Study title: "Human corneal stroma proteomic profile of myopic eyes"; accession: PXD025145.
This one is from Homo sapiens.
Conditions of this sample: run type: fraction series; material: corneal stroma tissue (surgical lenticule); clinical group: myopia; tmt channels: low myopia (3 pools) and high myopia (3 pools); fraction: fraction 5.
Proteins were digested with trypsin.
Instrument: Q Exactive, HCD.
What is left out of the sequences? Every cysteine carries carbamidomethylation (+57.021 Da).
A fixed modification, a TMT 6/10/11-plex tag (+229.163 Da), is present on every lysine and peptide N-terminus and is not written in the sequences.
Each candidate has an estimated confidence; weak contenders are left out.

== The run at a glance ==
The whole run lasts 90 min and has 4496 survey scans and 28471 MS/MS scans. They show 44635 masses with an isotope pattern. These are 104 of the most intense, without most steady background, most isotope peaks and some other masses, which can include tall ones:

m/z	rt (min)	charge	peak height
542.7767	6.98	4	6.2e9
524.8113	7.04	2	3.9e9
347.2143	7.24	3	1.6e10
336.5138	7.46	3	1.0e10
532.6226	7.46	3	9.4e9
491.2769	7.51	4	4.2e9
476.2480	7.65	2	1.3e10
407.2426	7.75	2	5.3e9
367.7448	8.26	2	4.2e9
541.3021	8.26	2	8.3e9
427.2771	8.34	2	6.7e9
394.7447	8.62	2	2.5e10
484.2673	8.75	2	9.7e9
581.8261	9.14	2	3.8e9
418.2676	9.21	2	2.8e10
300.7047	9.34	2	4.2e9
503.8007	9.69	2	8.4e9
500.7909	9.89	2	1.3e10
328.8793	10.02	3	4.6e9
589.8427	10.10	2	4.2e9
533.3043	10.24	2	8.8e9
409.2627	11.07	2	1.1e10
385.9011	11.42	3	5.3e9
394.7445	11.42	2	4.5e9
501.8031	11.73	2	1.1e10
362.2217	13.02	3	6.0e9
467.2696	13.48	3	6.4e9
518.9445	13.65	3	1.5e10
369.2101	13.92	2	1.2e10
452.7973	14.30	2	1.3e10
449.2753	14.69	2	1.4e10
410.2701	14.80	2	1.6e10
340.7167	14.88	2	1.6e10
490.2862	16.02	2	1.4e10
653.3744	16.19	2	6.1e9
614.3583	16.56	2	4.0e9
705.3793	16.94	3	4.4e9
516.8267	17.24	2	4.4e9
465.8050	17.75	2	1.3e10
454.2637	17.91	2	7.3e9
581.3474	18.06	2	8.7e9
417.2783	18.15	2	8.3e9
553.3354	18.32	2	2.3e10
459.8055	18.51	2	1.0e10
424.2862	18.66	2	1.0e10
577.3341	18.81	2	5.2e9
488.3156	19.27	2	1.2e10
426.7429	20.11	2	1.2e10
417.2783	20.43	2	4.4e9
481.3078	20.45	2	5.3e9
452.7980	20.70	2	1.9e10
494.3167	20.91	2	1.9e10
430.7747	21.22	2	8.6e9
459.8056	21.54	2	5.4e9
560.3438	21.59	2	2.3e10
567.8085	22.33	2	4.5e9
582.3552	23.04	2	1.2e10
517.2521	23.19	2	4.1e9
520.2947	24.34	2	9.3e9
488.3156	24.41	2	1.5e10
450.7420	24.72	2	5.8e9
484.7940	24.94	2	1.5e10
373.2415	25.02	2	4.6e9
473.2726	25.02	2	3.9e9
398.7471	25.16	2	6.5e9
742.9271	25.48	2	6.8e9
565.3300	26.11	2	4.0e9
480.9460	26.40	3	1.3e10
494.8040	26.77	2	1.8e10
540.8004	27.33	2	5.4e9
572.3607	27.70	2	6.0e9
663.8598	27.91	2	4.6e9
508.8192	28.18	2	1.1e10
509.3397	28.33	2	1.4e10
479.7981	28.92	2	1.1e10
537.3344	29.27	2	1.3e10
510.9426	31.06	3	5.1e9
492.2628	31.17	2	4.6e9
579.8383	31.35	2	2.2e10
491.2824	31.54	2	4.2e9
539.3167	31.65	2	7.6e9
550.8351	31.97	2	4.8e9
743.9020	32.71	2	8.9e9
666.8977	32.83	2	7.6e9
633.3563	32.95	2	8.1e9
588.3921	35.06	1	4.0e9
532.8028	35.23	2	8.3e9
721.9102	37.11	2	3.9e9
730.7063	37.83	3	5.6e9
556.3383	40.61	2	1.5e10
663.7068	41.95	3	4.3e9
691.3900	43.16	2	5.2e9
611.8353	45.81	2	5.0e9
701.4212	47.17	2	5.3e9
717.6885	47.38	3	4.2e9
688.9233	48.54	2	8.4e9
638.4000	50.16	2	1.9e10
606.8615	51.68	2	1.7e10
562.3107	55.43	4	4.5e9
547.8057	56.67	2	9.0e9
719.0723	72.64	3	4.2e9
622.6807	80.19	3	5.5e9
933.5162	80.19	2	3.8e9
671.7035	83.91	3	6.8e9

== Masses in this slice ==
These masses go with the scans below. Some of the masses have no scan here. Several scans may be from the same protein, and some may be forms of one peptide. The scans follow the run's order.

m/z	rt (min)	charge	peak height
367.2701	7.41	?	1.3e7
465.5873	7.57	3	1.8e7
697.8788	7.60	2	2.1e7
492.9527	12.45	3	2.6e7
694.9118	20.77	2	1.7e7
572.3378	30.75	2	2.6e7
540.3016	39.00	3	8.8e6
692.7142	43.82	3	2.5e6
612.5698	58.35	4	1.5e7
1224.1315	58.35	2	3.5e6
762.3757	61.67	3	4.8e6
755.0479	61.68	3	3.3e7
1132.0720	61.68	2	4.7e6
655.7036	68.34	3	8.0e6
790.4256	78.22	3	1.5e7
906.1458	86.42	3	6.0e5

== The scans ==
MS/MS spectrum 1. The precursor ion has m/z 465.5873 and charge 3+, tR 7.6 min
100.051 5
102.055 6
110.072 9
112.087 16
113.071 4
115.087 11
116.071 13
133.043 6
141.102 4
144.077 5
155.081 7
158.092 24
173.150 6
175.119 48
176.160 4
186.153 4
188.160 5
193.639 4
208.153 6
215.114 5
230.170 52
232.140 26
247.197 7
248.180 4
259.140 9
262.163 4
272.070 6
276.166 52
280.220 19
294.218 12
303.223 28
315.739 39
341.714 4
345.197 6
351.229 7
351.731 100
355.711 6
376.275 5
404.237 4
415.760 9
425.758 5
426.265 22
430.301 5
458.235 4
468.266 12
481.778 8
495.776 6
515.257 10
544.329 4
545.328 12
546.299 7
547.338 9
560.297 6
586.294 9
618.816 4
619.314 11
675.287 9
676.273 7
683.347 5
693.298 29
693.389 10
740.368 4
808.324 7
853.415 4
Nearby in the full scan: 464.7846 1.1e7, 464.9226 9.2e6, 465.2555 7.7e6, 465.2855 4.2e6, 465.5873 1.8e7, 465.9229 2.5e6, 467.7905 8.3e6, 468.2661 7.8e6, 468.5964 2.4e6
Likeliest peptide: KN[+0.9840]QCETR - 0.99
Source protein: Prostaglandin-H2 D-isomerase (PTGDS, P41222)
Identified fragments:
| m/z | ion |
|---|---|
| 102.055 | E immonium |
| 112.087 | R-NH3 immonium |
| 133.043 | C(cam) immonium |
| 158.092 | y1-NH3 |
| 175.119 | y1 |
| 230.170 | whole tag |
| 259.140 | y2-NH3 |
| 276.166 | y2 |
| 294.218 | b1++ |
| 351.731 | b2++ |
| 415.760 | b3++ |
| 495.776 | b4++ |
| 560.297 | b5++ |
| 675.287 | y5-H2O |
| 676.273 | y5-NH3 |
| 693.298 | y5 |
| 808.324 | y6 |

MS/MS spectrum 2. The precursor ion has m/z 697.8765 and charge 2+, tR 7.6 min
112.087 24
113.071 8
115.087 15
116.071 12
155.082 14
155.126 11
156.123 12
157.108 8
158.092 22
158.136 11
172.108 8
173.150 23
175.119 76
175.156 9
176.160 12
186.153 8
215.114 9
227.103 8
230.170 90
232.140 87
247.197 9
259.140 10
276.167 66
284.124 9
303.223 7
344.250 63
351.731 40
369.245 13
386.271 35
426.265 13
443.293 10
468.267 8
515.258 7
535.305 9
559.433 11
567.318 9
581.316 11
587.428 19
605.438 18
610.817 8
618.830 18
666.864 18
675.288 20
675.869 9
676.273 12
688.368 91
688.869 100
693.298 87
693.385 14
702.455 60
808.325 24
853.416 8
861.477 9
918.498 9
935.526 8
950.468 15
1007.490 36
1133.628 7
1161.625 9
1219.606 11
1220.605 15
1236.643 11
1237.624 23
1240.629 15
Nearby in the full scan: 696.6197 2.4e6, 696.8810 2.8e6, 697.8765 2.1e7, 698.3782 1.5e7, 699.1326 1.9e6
Same neutral mass as scan 1, in a different charge state and at about the same time. Recurring here: scan 1's y1, y2, y5 and y6.
Likeliest peptide: KN[+0.9840]QCETR - 0.95
Source protein: Prostaglandin-H2 D-isomerase (PTGDS, P41222)
Identified fragments:
| m/z | ion |
|---|---|
| 112.087 | R-NH3 immonium |
| 157.108 | y1-H2O |
| 158.092 | y1-NH3 |
| 175.119 | y1 |
| 230.170 | whole tag |
| 259.140 | y2-NH3 |
| 276.167 | y2 |
| 559.433 | a1 |
| 587.428 | b1 |
| 610.817 | b6++ |
| 675.288 | y5-H2O |
| 676.273 | y5-NH3 |
| 688.869 | parent-H2O++ |
| 693.298 | y5 |
| 702.455 | b2 |
| 808.325 | y6 |

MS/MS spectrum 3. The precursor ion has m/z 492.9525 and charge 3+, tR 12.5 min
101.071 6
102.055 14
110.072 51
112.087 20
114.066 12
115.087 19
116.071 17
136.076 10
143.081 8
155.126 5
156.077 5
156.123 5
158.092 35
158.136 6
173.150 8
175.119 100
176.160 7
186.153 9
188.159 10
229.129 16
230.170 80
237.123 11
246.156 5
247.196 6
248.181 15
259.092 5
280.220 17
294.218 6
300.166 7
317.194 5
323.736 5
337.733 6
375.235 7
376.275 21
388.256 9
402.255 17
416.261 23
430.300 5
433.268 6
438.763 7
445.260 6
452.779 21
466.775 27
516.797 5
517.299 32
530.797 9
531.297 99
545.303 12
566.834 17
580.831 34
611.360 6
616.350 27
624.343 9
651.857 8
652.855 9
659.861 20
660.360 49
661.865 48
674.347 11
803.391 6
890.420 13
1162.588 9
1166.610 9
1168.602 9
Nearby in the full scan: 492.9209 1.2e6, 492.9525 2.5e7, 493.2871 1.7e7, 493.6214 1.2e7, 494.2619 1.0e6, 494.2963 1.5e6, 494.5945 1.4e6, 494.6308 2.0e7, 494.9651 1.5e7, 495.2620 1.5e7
Likeliest peptide: KSEEEVAAR - 0.99
Source protein: Lactotransferrin (LTF, P02788)
Identified fragments:
| m/z | ion |
|---|---|
| 102.055 | E immonium |
| 112.087 | R-NH3 immonium |
| 115.087 | int(AA-CO) |
| 143.081 | int(AA) |
| 158.092 | y1-NH3 |
| 175.119 | y1 |
| 229.129 | y2-NH3 |
| 230.170 | whole tag |
| 246.156 | y2 |
| 259.092 | int(EE) |
| 294.218 | b1++ |
| 300.166 | y3-NH3 |
| 317.194 | y3 |
| 337.733 | b2++ |
| 402.255 | b3++ |
| 416.261 | y4 |
| 466.775 | b4++ |
| 531.297 | b5++ |
| 545.303 | y5 |
| 580.831 | b6++ |
| 616.350 | b7++ |
| 674.347 | y6 |
| 803.391 | y7 |
| 890.420 | y8 |

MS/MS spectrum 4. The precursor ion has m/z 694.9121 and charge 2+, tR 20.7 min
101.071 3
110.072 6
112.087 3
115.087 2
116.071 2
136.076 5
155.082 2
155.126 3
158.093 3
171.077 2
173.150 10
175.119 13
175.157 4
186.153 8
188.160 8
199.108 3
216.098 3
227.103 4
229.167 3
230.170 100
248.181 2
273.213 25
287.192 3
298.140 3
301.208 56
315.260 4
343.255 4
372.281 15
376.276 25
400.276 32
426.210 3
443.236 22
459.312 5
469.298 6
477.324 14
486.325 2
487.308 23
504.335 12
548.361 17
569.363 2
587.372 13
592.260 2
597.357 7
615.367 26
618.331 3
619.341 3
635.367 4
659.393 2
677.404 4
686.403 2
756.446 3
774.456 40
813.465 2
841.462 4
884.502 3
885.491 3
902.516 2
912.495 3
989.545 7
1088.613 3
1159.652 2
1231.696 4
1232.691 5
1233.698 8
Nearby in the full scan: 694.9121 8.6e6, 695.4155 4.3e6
Likeliest peptide: AVSQPEATK - 0.99
Source protein: Lactotransferrin (LTF, P02788)
Identified fragments:
| m/z | ion |
|---|---|
| 101.071 | Q immonium |
| 199.108 | int(PE-CO) |
| 216.098 | int(SQ) |
| 227.103 | int(PE) |
| 230.170 | whole tag |
| 273.213 | a1 |
| 298.140 | int(PEA) |
| 301.208 | b1 |
| 372.281 | a2 |
| 376.276 | y1 |
| 400.276 | b2 |
| 459.312 | a3 |
| 469.298 | b3-H2O |
| 477.324 | y2 |
| 487.308 | b3 |
| 548.361 | y3 |
| 587.372 | a4 |
| 597.357 | b4-H2O |
| 615.367 | b4 |
| 659.393 | y4-H2O |
| 677.404 | y4 |
| 686.403 | parent-NH3++ |
| 756.446 | y5-H2O |
| 774.456 | y5 |
| 813.465 | a6 |
| 841.462 | b6 |
| 884.502 | y6-H2O |
| 885.491 | y6-NH3 |
| 902.516 | y6 |
| 912.495 | b7 |
| 989.545 | y7 |
| 1088.613 | y8 |

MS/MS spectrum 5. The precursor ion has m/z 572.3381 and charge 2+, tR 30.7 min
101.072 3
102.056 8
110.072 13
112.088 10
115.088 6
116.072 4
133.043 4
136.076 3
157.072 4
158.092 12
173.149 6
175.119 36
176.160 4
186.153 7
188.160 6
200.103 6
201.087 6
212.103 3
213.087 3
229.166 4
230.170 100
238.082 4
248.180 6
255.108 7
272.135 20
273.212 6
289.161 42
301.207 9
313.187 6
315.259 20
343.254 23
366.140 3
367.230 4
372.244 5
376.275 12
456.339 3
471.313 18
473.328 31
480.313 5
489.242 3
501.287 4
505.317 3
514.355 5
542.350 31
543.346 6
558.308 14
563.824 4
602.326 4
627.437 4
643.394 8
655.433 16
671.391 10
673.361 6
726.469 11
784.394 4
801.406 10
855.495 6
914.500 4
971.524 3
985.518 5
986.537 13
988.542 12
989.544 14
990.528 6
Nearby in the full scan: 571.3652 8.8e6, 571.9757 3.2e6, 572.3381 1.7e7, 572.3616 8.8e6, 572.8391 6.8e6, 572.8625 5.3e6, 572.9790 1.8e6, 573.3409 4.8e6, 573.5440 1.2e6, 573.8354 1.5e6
Likeliest peptide: IQAIAENR - 0.99
Source protein: Lactotransferrin (LTF, P02788)
Identified fragments:
| m/z | ion |
|---|---|
| 101.072 | Q immonium |
| 102.056 | E immonium |
| 112.088 | R-NH3 immonium |
| 158.092 | y1-NH3 |
| 175.119 | y1 |
| 230.170 | whole tag |
| 272.135 | y2-NH3 |
| 289.161 | y2 |
| 313.187 | int(QAI) |
| 315.259 | a1 |
| 343.254 | b1 |
| 471.313 | b2 |
| 489.242 | y4 |
| 514.355 | a3 |
| 542.350 | b3 |
| 563.824 | parent-NH3++ |
| 602.326 | y5 |
| 627.437 | a4 |
| 655.433 | b4 |
| 673.361 | y6 |
| 726.469 | b5 |
| 784.394 | y7-NH3 |

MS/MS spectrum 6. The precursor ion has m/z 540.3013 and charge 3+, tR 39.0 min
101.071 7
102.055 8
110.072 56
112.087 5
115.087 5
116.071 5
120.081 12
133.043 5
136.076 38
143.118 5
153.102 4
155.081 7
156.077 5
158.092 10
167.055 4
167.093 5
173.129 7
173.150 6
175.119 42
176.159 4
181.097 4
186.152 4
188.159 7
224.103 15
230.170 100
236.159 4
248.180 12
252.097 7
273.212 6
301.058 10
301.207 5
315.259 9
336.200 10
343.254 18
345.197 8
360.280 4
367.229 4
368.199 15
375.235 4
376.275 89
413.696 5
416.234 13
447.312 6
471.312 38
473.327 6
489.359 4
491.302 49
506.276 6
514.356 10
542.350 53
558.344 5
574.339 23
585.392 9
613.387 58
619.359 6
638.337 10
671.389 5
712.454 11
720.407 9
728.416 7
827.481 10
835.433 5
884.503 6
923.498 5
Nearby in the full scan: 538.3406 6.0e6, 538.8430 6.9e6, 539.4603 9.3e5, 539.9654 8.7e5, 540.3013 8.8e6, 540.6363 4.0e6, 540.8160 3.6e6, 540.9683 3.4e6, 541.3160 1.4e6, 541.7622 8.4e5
Likeliest peptide: LQAAVDGPM[+15.9949]DK - 0.99
Source protein: B-cell receptor-associated protein 31 (BCAP31, P51572)
Identified fragments:
| m/z | ion |
|---|---|
| 101.071 | Q immonium |
| 155.081 | int(GP) |
| 230.170 | whole tag |
| 315.259 | a1 |
| 336.200 | y4-CH4SO++ |
| 343.254 | b1 |
| 368.199 | y4++ |
| 376.275 | y1 |
| 471.312 | b2 |
| 491.302 | y2 |
| 514.356 | a3 |
| 542.350 | b3 |
| 574.339 | y3-CH4SO |
| 585.392 | a4 |
| 613.387 | b4 |
| 638.337 | y3 |
| 671.389 | y4-CH4SO |
| 712.454 | b5 |
| 728.416 | y5-CH4SO |
| 827.481 | b6 |
| 884.503 | b7 |

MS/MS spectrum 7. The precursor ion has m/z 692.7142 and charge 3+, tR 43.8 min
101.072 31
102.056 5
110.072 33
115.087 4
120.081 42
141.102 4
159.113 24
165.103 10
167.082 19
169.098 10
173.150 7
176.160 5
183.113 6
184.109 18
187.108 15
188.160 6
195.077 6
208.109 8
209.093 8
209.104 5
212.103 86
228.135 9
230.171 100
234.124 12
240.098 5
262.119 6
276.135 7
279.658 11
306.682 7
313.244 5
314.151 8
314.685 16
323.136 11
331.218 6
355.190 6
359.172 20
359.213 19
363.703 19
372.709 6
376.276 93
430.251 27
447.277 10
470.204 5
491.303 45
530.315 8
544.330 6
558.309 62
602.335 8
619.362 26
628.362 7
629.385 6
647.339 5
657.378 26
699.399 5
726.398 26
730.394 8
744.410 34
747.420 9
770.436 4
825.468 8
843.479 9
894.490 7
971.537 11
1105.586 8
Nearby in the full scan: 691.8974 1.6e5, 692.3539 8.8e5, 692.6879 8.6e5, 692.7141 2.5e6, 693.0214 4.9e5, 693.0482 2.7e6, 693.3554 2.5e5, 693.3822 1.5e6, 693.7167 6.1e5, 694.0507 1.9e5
Likeliest peptide: EAQVSVQPNFQQDK - 0.90
Source protein: Prostaglandin-H2 D-isomerase (PTGDS, P41222)
Identified fragments:
| m/z | ion |
|---|---|
| 101.072 | Q immonium |
| 102.056 | E immonium |
| 120.081 | F immonium |
| 159.113 | int(VS-CO) |
| 169.098 | int(VS-H2O) |
| 184.109 | int(PN-CO) |
| 187.108 | int(VS) |
| 212.103 | int(PN) |
| 228.135 | int(QV) |
| 230.171 | whole tag |
| 234.124 | int(NF-CO) |
| 262.119 | int(NF) |
| 276.135 | int(FQ) |
| 331.218 | a1 |
| 359.172 | int(PNF) |
| 359.213 | b1 |
| 376.276 | y1 |
| 430.251 | b2 |
| 491.303 | y2 |
| 530.315 | a3 |
| 558.309 | b3 |
| 602.335 | y3-NH3 |
| 619.362 | y3 |
| 629.385 | a4 |
| 657.378 | b4 |
| 726.398 | b5-H2O |
| 730.394 | y4-NH3 |
| 744.410 | b5 |
| 747.420 | y4 |
| 825.468 | b6-H2O |
| 843.479 | b6 |
| 894.490 | y5 |
| 971.537 | b7 |
| 1105.586 | y7 |

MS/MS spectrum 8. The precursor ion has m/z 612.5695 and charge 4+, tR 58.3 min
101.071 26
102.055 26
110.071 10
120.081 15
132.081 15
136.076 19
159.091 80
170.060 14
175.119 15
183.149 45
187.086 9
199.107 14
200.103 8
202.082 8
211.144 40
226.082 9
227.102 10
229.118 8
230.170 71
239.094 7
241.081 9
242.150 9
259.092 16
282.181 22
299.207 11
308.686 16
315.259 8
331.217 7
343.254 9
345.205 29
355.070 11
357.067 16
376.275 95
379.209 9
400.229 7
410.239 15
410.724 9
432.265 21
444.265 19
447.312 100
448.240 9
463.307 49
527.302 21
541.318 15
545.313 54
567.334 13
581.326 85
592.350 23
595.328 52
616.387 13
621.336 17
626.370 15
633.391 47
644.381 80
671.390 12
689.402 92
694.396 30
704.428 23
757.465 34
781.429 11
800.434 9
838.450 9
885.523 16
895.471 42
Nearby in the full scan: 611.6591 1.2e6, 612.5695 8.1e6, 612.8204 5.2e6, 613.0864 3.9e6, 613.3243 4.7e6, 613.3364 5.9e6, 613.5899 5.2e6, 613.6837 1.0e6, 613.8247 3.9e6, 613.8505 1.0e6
Likeliest peptide: DVTVLQNTDGNNNEAWAK - 0.99
Source protein: Lactotransferrin (LTF, P02788)
Identified fragments:
| m/z | ion |
|---|---|
| 101.071 | Q immonium |
| 102.055 | E immonium |
| 159.091 | W immonium |
| 230.170 | whole tag |
| 308.686 | y3-NH3++ |
| 376.275 | y1 |
| 444.265 | b2 |
| 447.312 | y2 |
| 527.302 | b3-H2O |
| 545.313 | b3 |
| 616.387 | a4 |
| 626.370 | b4-H2O |
| 633.391 | y3 |
| 644.381 | b4 |
| 704.428 | y4 |
| 757.465 | b5 |
| 885.523 | b6 |

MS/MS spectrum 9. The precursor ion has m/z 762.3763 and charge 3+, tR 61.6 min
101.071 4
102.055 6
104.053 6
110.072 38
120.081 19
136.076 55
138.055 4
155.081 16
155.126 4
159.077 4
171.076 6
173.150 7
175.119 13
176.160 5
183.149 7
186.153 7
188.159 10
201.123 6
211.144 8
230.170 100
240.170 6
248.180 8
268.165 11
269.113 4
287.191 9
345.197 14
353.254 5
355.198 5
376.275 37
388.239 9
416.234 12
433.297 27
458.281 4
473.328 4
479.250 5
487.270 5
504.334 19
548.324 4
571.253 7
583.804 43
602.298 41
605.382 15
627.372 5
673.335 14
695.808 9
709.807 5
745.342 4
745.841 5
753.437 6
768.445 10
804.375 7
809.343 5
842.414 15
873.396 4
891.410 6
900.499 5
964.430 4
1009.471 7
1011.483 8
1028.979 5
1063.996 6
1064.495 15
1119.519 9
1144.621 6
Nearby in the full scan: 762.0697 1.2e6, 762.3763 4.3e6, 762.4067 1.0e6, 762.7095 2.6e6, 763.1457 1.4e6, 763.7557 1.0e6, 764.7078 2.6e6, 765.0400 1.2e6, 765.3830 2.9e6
Likeliest peptide: GEADAMSLDGGYVYTAGK, carrying a sodium ion in place of a proton (+21.982 Da) at an undetermined site - 0.90
Source protein: Lactotransferrin (LTF, P02788)
Identified fragments:
| m/z | ion |
|---|---|
| 102.055 | E immonium |
| 104.053 | M immonium |
| 136.076 | Y immonium |
| 230.170 | whole tag |
| 287.191 | b1 |
| 376.275 | y1 |
| 388.239 | a2 |
| 416.234 | b2 |
| 433.297 | y2 |
| 487.270 | b3 |
| 504.334 | y3 |
| 602.298 | b4 |
| 605.382 | y4 |
| 673.335 | b5 |
| 768.445 | y5 |
| 804.375 | b6 |
| 842.414 | y14++ |
| 873.396 | b7-H2O |
| 891.410 | b7 |
| 1144.621 | y9 |

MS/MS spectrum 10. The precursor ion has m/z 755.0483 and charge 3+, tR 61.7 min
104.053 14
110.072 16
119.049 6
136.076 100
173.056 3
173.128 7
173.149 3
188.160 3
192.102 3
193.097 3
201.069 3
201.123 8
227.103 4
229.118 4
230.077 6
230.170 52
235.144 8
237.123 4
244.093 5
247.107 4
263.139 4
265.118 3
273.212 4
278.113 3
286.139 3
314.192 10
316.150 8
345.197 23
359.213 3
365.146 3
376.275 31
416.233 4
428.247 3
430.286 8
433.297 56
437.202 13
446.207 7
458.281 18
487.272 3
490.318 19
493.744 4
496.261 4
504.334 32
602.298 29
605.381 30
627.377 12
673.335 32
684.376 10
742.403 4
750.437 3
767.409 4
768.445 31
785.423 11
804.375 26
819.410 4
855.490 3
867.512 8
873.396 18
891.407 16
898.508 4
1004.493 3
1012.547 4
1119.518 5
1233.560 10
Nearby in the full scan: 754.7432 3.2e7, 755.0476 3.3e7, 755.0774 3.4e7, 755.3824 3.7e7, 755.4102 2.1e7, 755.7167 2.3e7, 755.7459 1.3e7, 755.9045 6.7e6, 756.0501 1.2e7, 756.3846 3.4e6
Relative to scan 9, this peptide measures about 21.98 Da lighter. Recurring here: scan 9's b5, b6, b7, y1, y2, y3, y4 and y5.
Likeliest peptide: GEADAMSLDGGYVYTAGK - 0.99
Source protein: Lactotransferrin (LTF, P02788)
Identified fragments:
| m/z | ion |
|---|---|
| 104.053 | M immonium |
| 136.076 | Y immonium |
| 173.056 | int(DG) |
| 173.128 | int(SL-CO) |
| 201.123 | int(SL) |
| 229.118 | int(LD) |
| 230.077 | int(DGG) |
| 230.170 | whole tag |
| 235.144 | int(YV-CO) |
| 237.123 | int(YT-CO) |
| 247.107 | int(YT-H2O) |
| 263.139 | int(YV) |
| 265.118 | int(YT) |
| 278.113 | int(GGY) |
| 286.139 | int(LDG) |
| 316.150 | int(SLD) |
| 376.275 | y1 |
| 416.233 | b2 |
| 433.297 | y2 |
| 487.272 | b3 |
| 504.334 | y3 |
| 602.298 | b4 |
| 605.381 | y4 |
| 673.335 | b5 |
| 750.437 | y5-H2O |
| 768.445 | y5 |
| 804.375 | b6 |
| 867.512 | y6 |
| 873.396 | b7-H2O |
| 891.407 | b7 |
| 1004.493 | b8 |
| 1119.518 | b9 |
| 1233.560 | b11 |

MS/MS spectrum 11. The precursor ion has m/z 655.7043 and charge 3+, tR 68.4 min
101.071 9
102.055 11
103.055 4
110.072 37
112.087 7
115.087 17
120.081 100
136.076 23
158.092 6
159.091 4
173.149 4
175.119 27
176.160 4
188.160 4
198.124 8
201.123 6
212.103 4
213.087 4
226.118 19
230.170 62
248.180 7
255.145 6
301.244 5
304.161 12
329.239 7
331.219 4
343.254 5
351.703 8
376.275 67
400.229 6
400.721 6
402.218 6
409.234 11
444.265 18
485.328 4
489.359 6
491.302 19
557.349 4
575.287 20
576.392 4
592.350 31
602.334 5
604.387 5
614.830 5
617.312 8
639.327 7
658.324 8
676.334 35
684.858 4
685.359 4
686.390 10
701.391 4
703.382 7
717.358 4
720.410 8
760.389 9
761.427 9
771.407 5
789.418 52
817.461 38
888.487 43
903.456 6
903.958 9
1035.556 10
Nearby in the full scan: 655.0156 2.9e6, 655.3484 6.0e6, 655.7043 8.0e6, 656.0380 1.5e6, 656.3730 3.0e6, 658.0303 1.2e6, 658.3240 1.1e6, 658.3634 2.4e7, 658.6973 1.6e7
Likeliest peptide: TEDTIVFLPQTDK - 0.99
Source protein: Prostaglandin-H2 D-isomerase (PTGDS, P41222)
Identified fragments:
| m/z | ion |
|---|---|
| 101.071 | Q immonium |
| 102.055 | E immonium |
| 120.081 | F immonium |
| 198.124 | int(PQ-CO) |
| 226.118 | int(PQ) |
| 230.170 | whole tag |
| 331.219 | b1 |
| 351.703 | y4-H2O++ |
| 376.275 | y1 |
| 400.229 | y5-H2O++ |
| 400.721 | y5-NH3++ |
| 409.234 | y5++ |
| 491.302 | y2 |
| 575.287 | b3 |
| 592.350 | y3 |
| 658.324 | b4-H2O |
| 676.334 | b4 |
| 703.382 | y4-NH3 |
| 720.410 | y4 |
| 761.427 | a5 |
| 771.407 | b5-H2O |
| 789.418 | b5 |
| 817.461 | y5 |
| 888.487 | b6 |
| 1035.556 | b7 |

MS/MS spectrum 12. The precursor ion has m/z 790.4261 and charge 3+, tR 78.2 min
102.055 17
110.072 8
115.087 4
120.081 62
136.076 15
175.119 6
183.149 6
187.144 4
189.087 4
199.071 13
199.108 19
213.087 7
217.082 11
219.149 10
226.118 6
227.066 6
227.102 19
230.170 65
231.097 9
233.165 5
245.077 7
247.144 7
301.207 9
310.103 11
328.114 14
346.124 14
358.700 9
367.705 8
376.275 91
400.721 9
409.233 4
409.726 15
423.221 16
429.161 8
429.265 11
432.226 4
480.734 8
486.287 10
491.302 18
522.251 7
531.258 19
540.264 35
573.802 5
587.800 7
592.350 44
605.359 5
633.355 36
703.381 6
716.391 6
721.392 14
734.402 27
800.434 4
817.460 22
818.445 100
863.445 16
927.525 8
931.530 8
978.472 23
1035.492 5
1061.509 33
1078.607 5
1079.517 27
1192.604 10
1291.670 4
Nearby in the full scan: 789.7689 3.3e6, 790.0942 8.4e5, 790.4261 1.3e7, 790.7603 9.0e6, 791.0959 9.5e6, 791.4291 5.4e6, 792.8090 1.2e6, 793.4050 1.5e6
Compared with scan 11, the neutral mass is about 404.17 Da heavier. The peaks in common include scan 11's y1, y2 and y3.
Likeliest peptide: AQGFTEDTIVFLPQ[+0.9840]TDK - 0.99
Source protein: Prostaglandin-H2 D-isomerase (PTGDS, P41222)
Identified fragments:
| m/z | ion |
|---|---|
| 102.055 | E immonium |
| 120.081 | F immonium |
| 189.087 | int(DT-CO) |
| 199.071 | int(DT-H2O) |
| 199.108 | int(PQ[+0.9840]-CO) |
| 213.087 | int(TE-H2O) |
| 217.082 | int(DT) |
| 219.149 | int(VF-CO) |
| 227.066 | int(ED-H2O) |
| 227.102 | int(PQ[+0.9840]) |
| 230.170 | whole tag |
| 231.097 | int(TE) |
| 245.077 | int(ED) |
| 247.144 | int(VF) |
| 301.207 | b1 |
| 328.114 | int(TED-H2O) |
| 346.124 | int(TED) |
| 376.275 | y1 |
| 400.721 | y5-H2O++ |
| 409.726 | y5++ |
| 429.265 | b2 |
| 486.287 | b3 |
| 491.302 | y2 |
| 592.350 | y3 |
| 605.359 | a4 |
| 633.355 | b4 |
| 703.381 | y4-H2O |
| 716.391 | b5-H2O |
| 721.392 | y4 |
| 734.402 | b5 |
| 800.434 | y5-H2O |
| 818.445 | y5 |
| 863.445 | b6 |
| 931.530 | y6 |
| 978.472 | b7 |
| 1061.509 | b8-H2O |
| 1078.607 | y7 |
| 1079.517 | b8 |
| 1192.604 | b9 |
| 1291.670 | b10 |

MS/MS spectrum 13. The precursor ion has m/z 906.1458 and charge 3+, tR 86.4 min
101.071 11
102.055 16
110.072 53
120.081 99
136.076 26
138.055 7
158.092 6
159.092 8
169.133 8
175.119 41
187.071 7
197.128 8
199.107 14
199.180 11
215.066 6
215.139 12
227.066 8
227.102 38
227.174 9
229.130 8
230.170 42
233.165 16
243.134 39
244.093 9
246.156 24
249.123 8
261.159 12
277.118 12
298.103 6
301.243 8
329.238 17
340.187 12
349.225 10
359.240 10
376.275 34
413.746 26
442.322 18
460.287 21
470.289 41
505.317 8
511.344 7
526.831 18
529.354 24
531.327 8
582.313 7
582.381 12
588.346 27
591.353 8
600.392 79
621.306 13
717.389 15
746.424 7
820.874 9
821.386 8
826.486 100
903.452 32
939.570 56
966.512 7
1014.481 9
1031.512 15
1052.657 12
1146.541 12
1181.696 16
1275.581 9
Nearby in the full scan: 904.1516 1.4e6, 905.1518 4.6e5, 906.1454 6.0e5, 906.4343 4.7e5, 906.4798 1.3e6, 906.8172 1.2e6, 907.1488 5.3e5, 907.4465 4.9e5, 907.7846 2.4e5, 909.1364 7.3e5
Likeliest peptide: VLSAPELLEFLEDQGEEGATLAR - 0.99
Source protein: 1-phosphatidylinositol 4,5-bisphosphate phosphodiesterase delta-3 (PLCD3, Q8N3E9)
Identified fragments:
| m/z | ion |
|---|---|
| 101.071 | Q immonium |
| 102.055 | E immonium |
| 120.081 | F immonium |
| 158.092 | y1-NH3 |
| 175.119 | y1 |
| 187.071 | int(GE) |
| 197.128 | int(TL-H2O) |
| 199.107 | int(PE-CO) |
| 199.180 | int(LL-CO) |
| 215.139 | int(TL) |
| 227.102 | int(PE) |
| 227.174 | int(LL) |
| 229.130 | y2-NH3 |
| 230.170 | whole tag |
| 233.165 | int(FL-CO) |
| 243.134 | int(EL) |
| 244.093 | int(DQ) |
| 246.156 | y2 |
| 249.123 | int(EF-CO) |
| 261.159 | int(FL) |
| 277.118 | int(EF) |
| 301.243 | a1 |
| 329.238 | b1 |
| 340.187 | int(PEL) |
| 359.240 | y3 |
| 442.322 | b2 |
| 460.287 | y4 |
| 511.344 | b3-H2O |
| 529.354 | b3 |
| 531.327 | y5 |
| 582.313 | int(PELLE) |
| 582.381 | b4-H2O |
| 588.346 | y6 |
| 600.392 | b4 |
| 717.389 | y7 |
| 826.486 | b6 |
| 903.452 | y9 |
| 939.570 | b7 |
| 1014.481 | y10-NH3 |
| 1031.512 | y10 |
| 1052.657 | b8 |
| 1146.541 | y11 |
| 1181.696 | b9 |
| 1275.581 | y12 |

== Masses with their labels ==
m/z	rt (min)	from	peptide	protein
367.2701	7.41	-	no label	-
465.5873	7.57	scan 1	KN[+0.9840]QCETR	PTGDS
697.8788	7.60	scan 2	KN[+0.9840]QCETR	PTGDS
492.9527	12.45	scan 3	KSEEEVAAR	LTF
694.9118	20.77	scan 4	AVSQPEATK	LTF
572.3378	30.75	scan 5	IQAIAENR	LTF
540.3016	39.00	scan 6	LQAAVDGPM[+15.9949]DK	BCAP31
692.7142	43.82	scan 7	EAQVSVQPNFQQDK	PTGDS
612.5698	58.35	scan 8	DVTVLQNTDGNNNEAWAK	LTF
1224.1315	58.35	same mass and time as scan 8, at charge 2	DVTVLQNTDGNNNEAWAK	LTF
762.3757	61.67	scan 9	GEADAMSLDGGYVYTAGK + a sodium ion in place of a proton (+21.982 Da) (site open)	LTF
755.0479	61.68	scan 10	GEADAMSLDGGYVYTAGK	LTF
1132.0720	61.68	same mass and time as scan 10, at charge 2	GEADAMSLDGGYVYTAGK	LTF
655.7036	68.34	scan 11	TEDTIVFLPQTDK	PTGDS
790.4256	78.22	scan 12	AQGFTEDTIVFLPQ[+0.9840]TDK	PTGDS
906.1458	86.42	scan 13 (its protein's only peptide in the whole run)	VLSAPELLEFLEDQGEEGATLAR	PLCD3 (rests on one peptide)

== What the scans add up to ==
- Scans 1, 2, 7, 11 and 12: 4 peptides of Prostaglandin-H2 D-isomerase (PTGDS, P41222). These scans cover residues 25-38, 86-92 and 169-185 of its 190 residues.
- Scans 3, 4, 5, 8, 9 and 10: 5 peptides of Lactotransferrin (LTF, P02788). These scans cover residues 29-37, 65-72, 352-360, 406-423 and 566-583 of its 710 residues.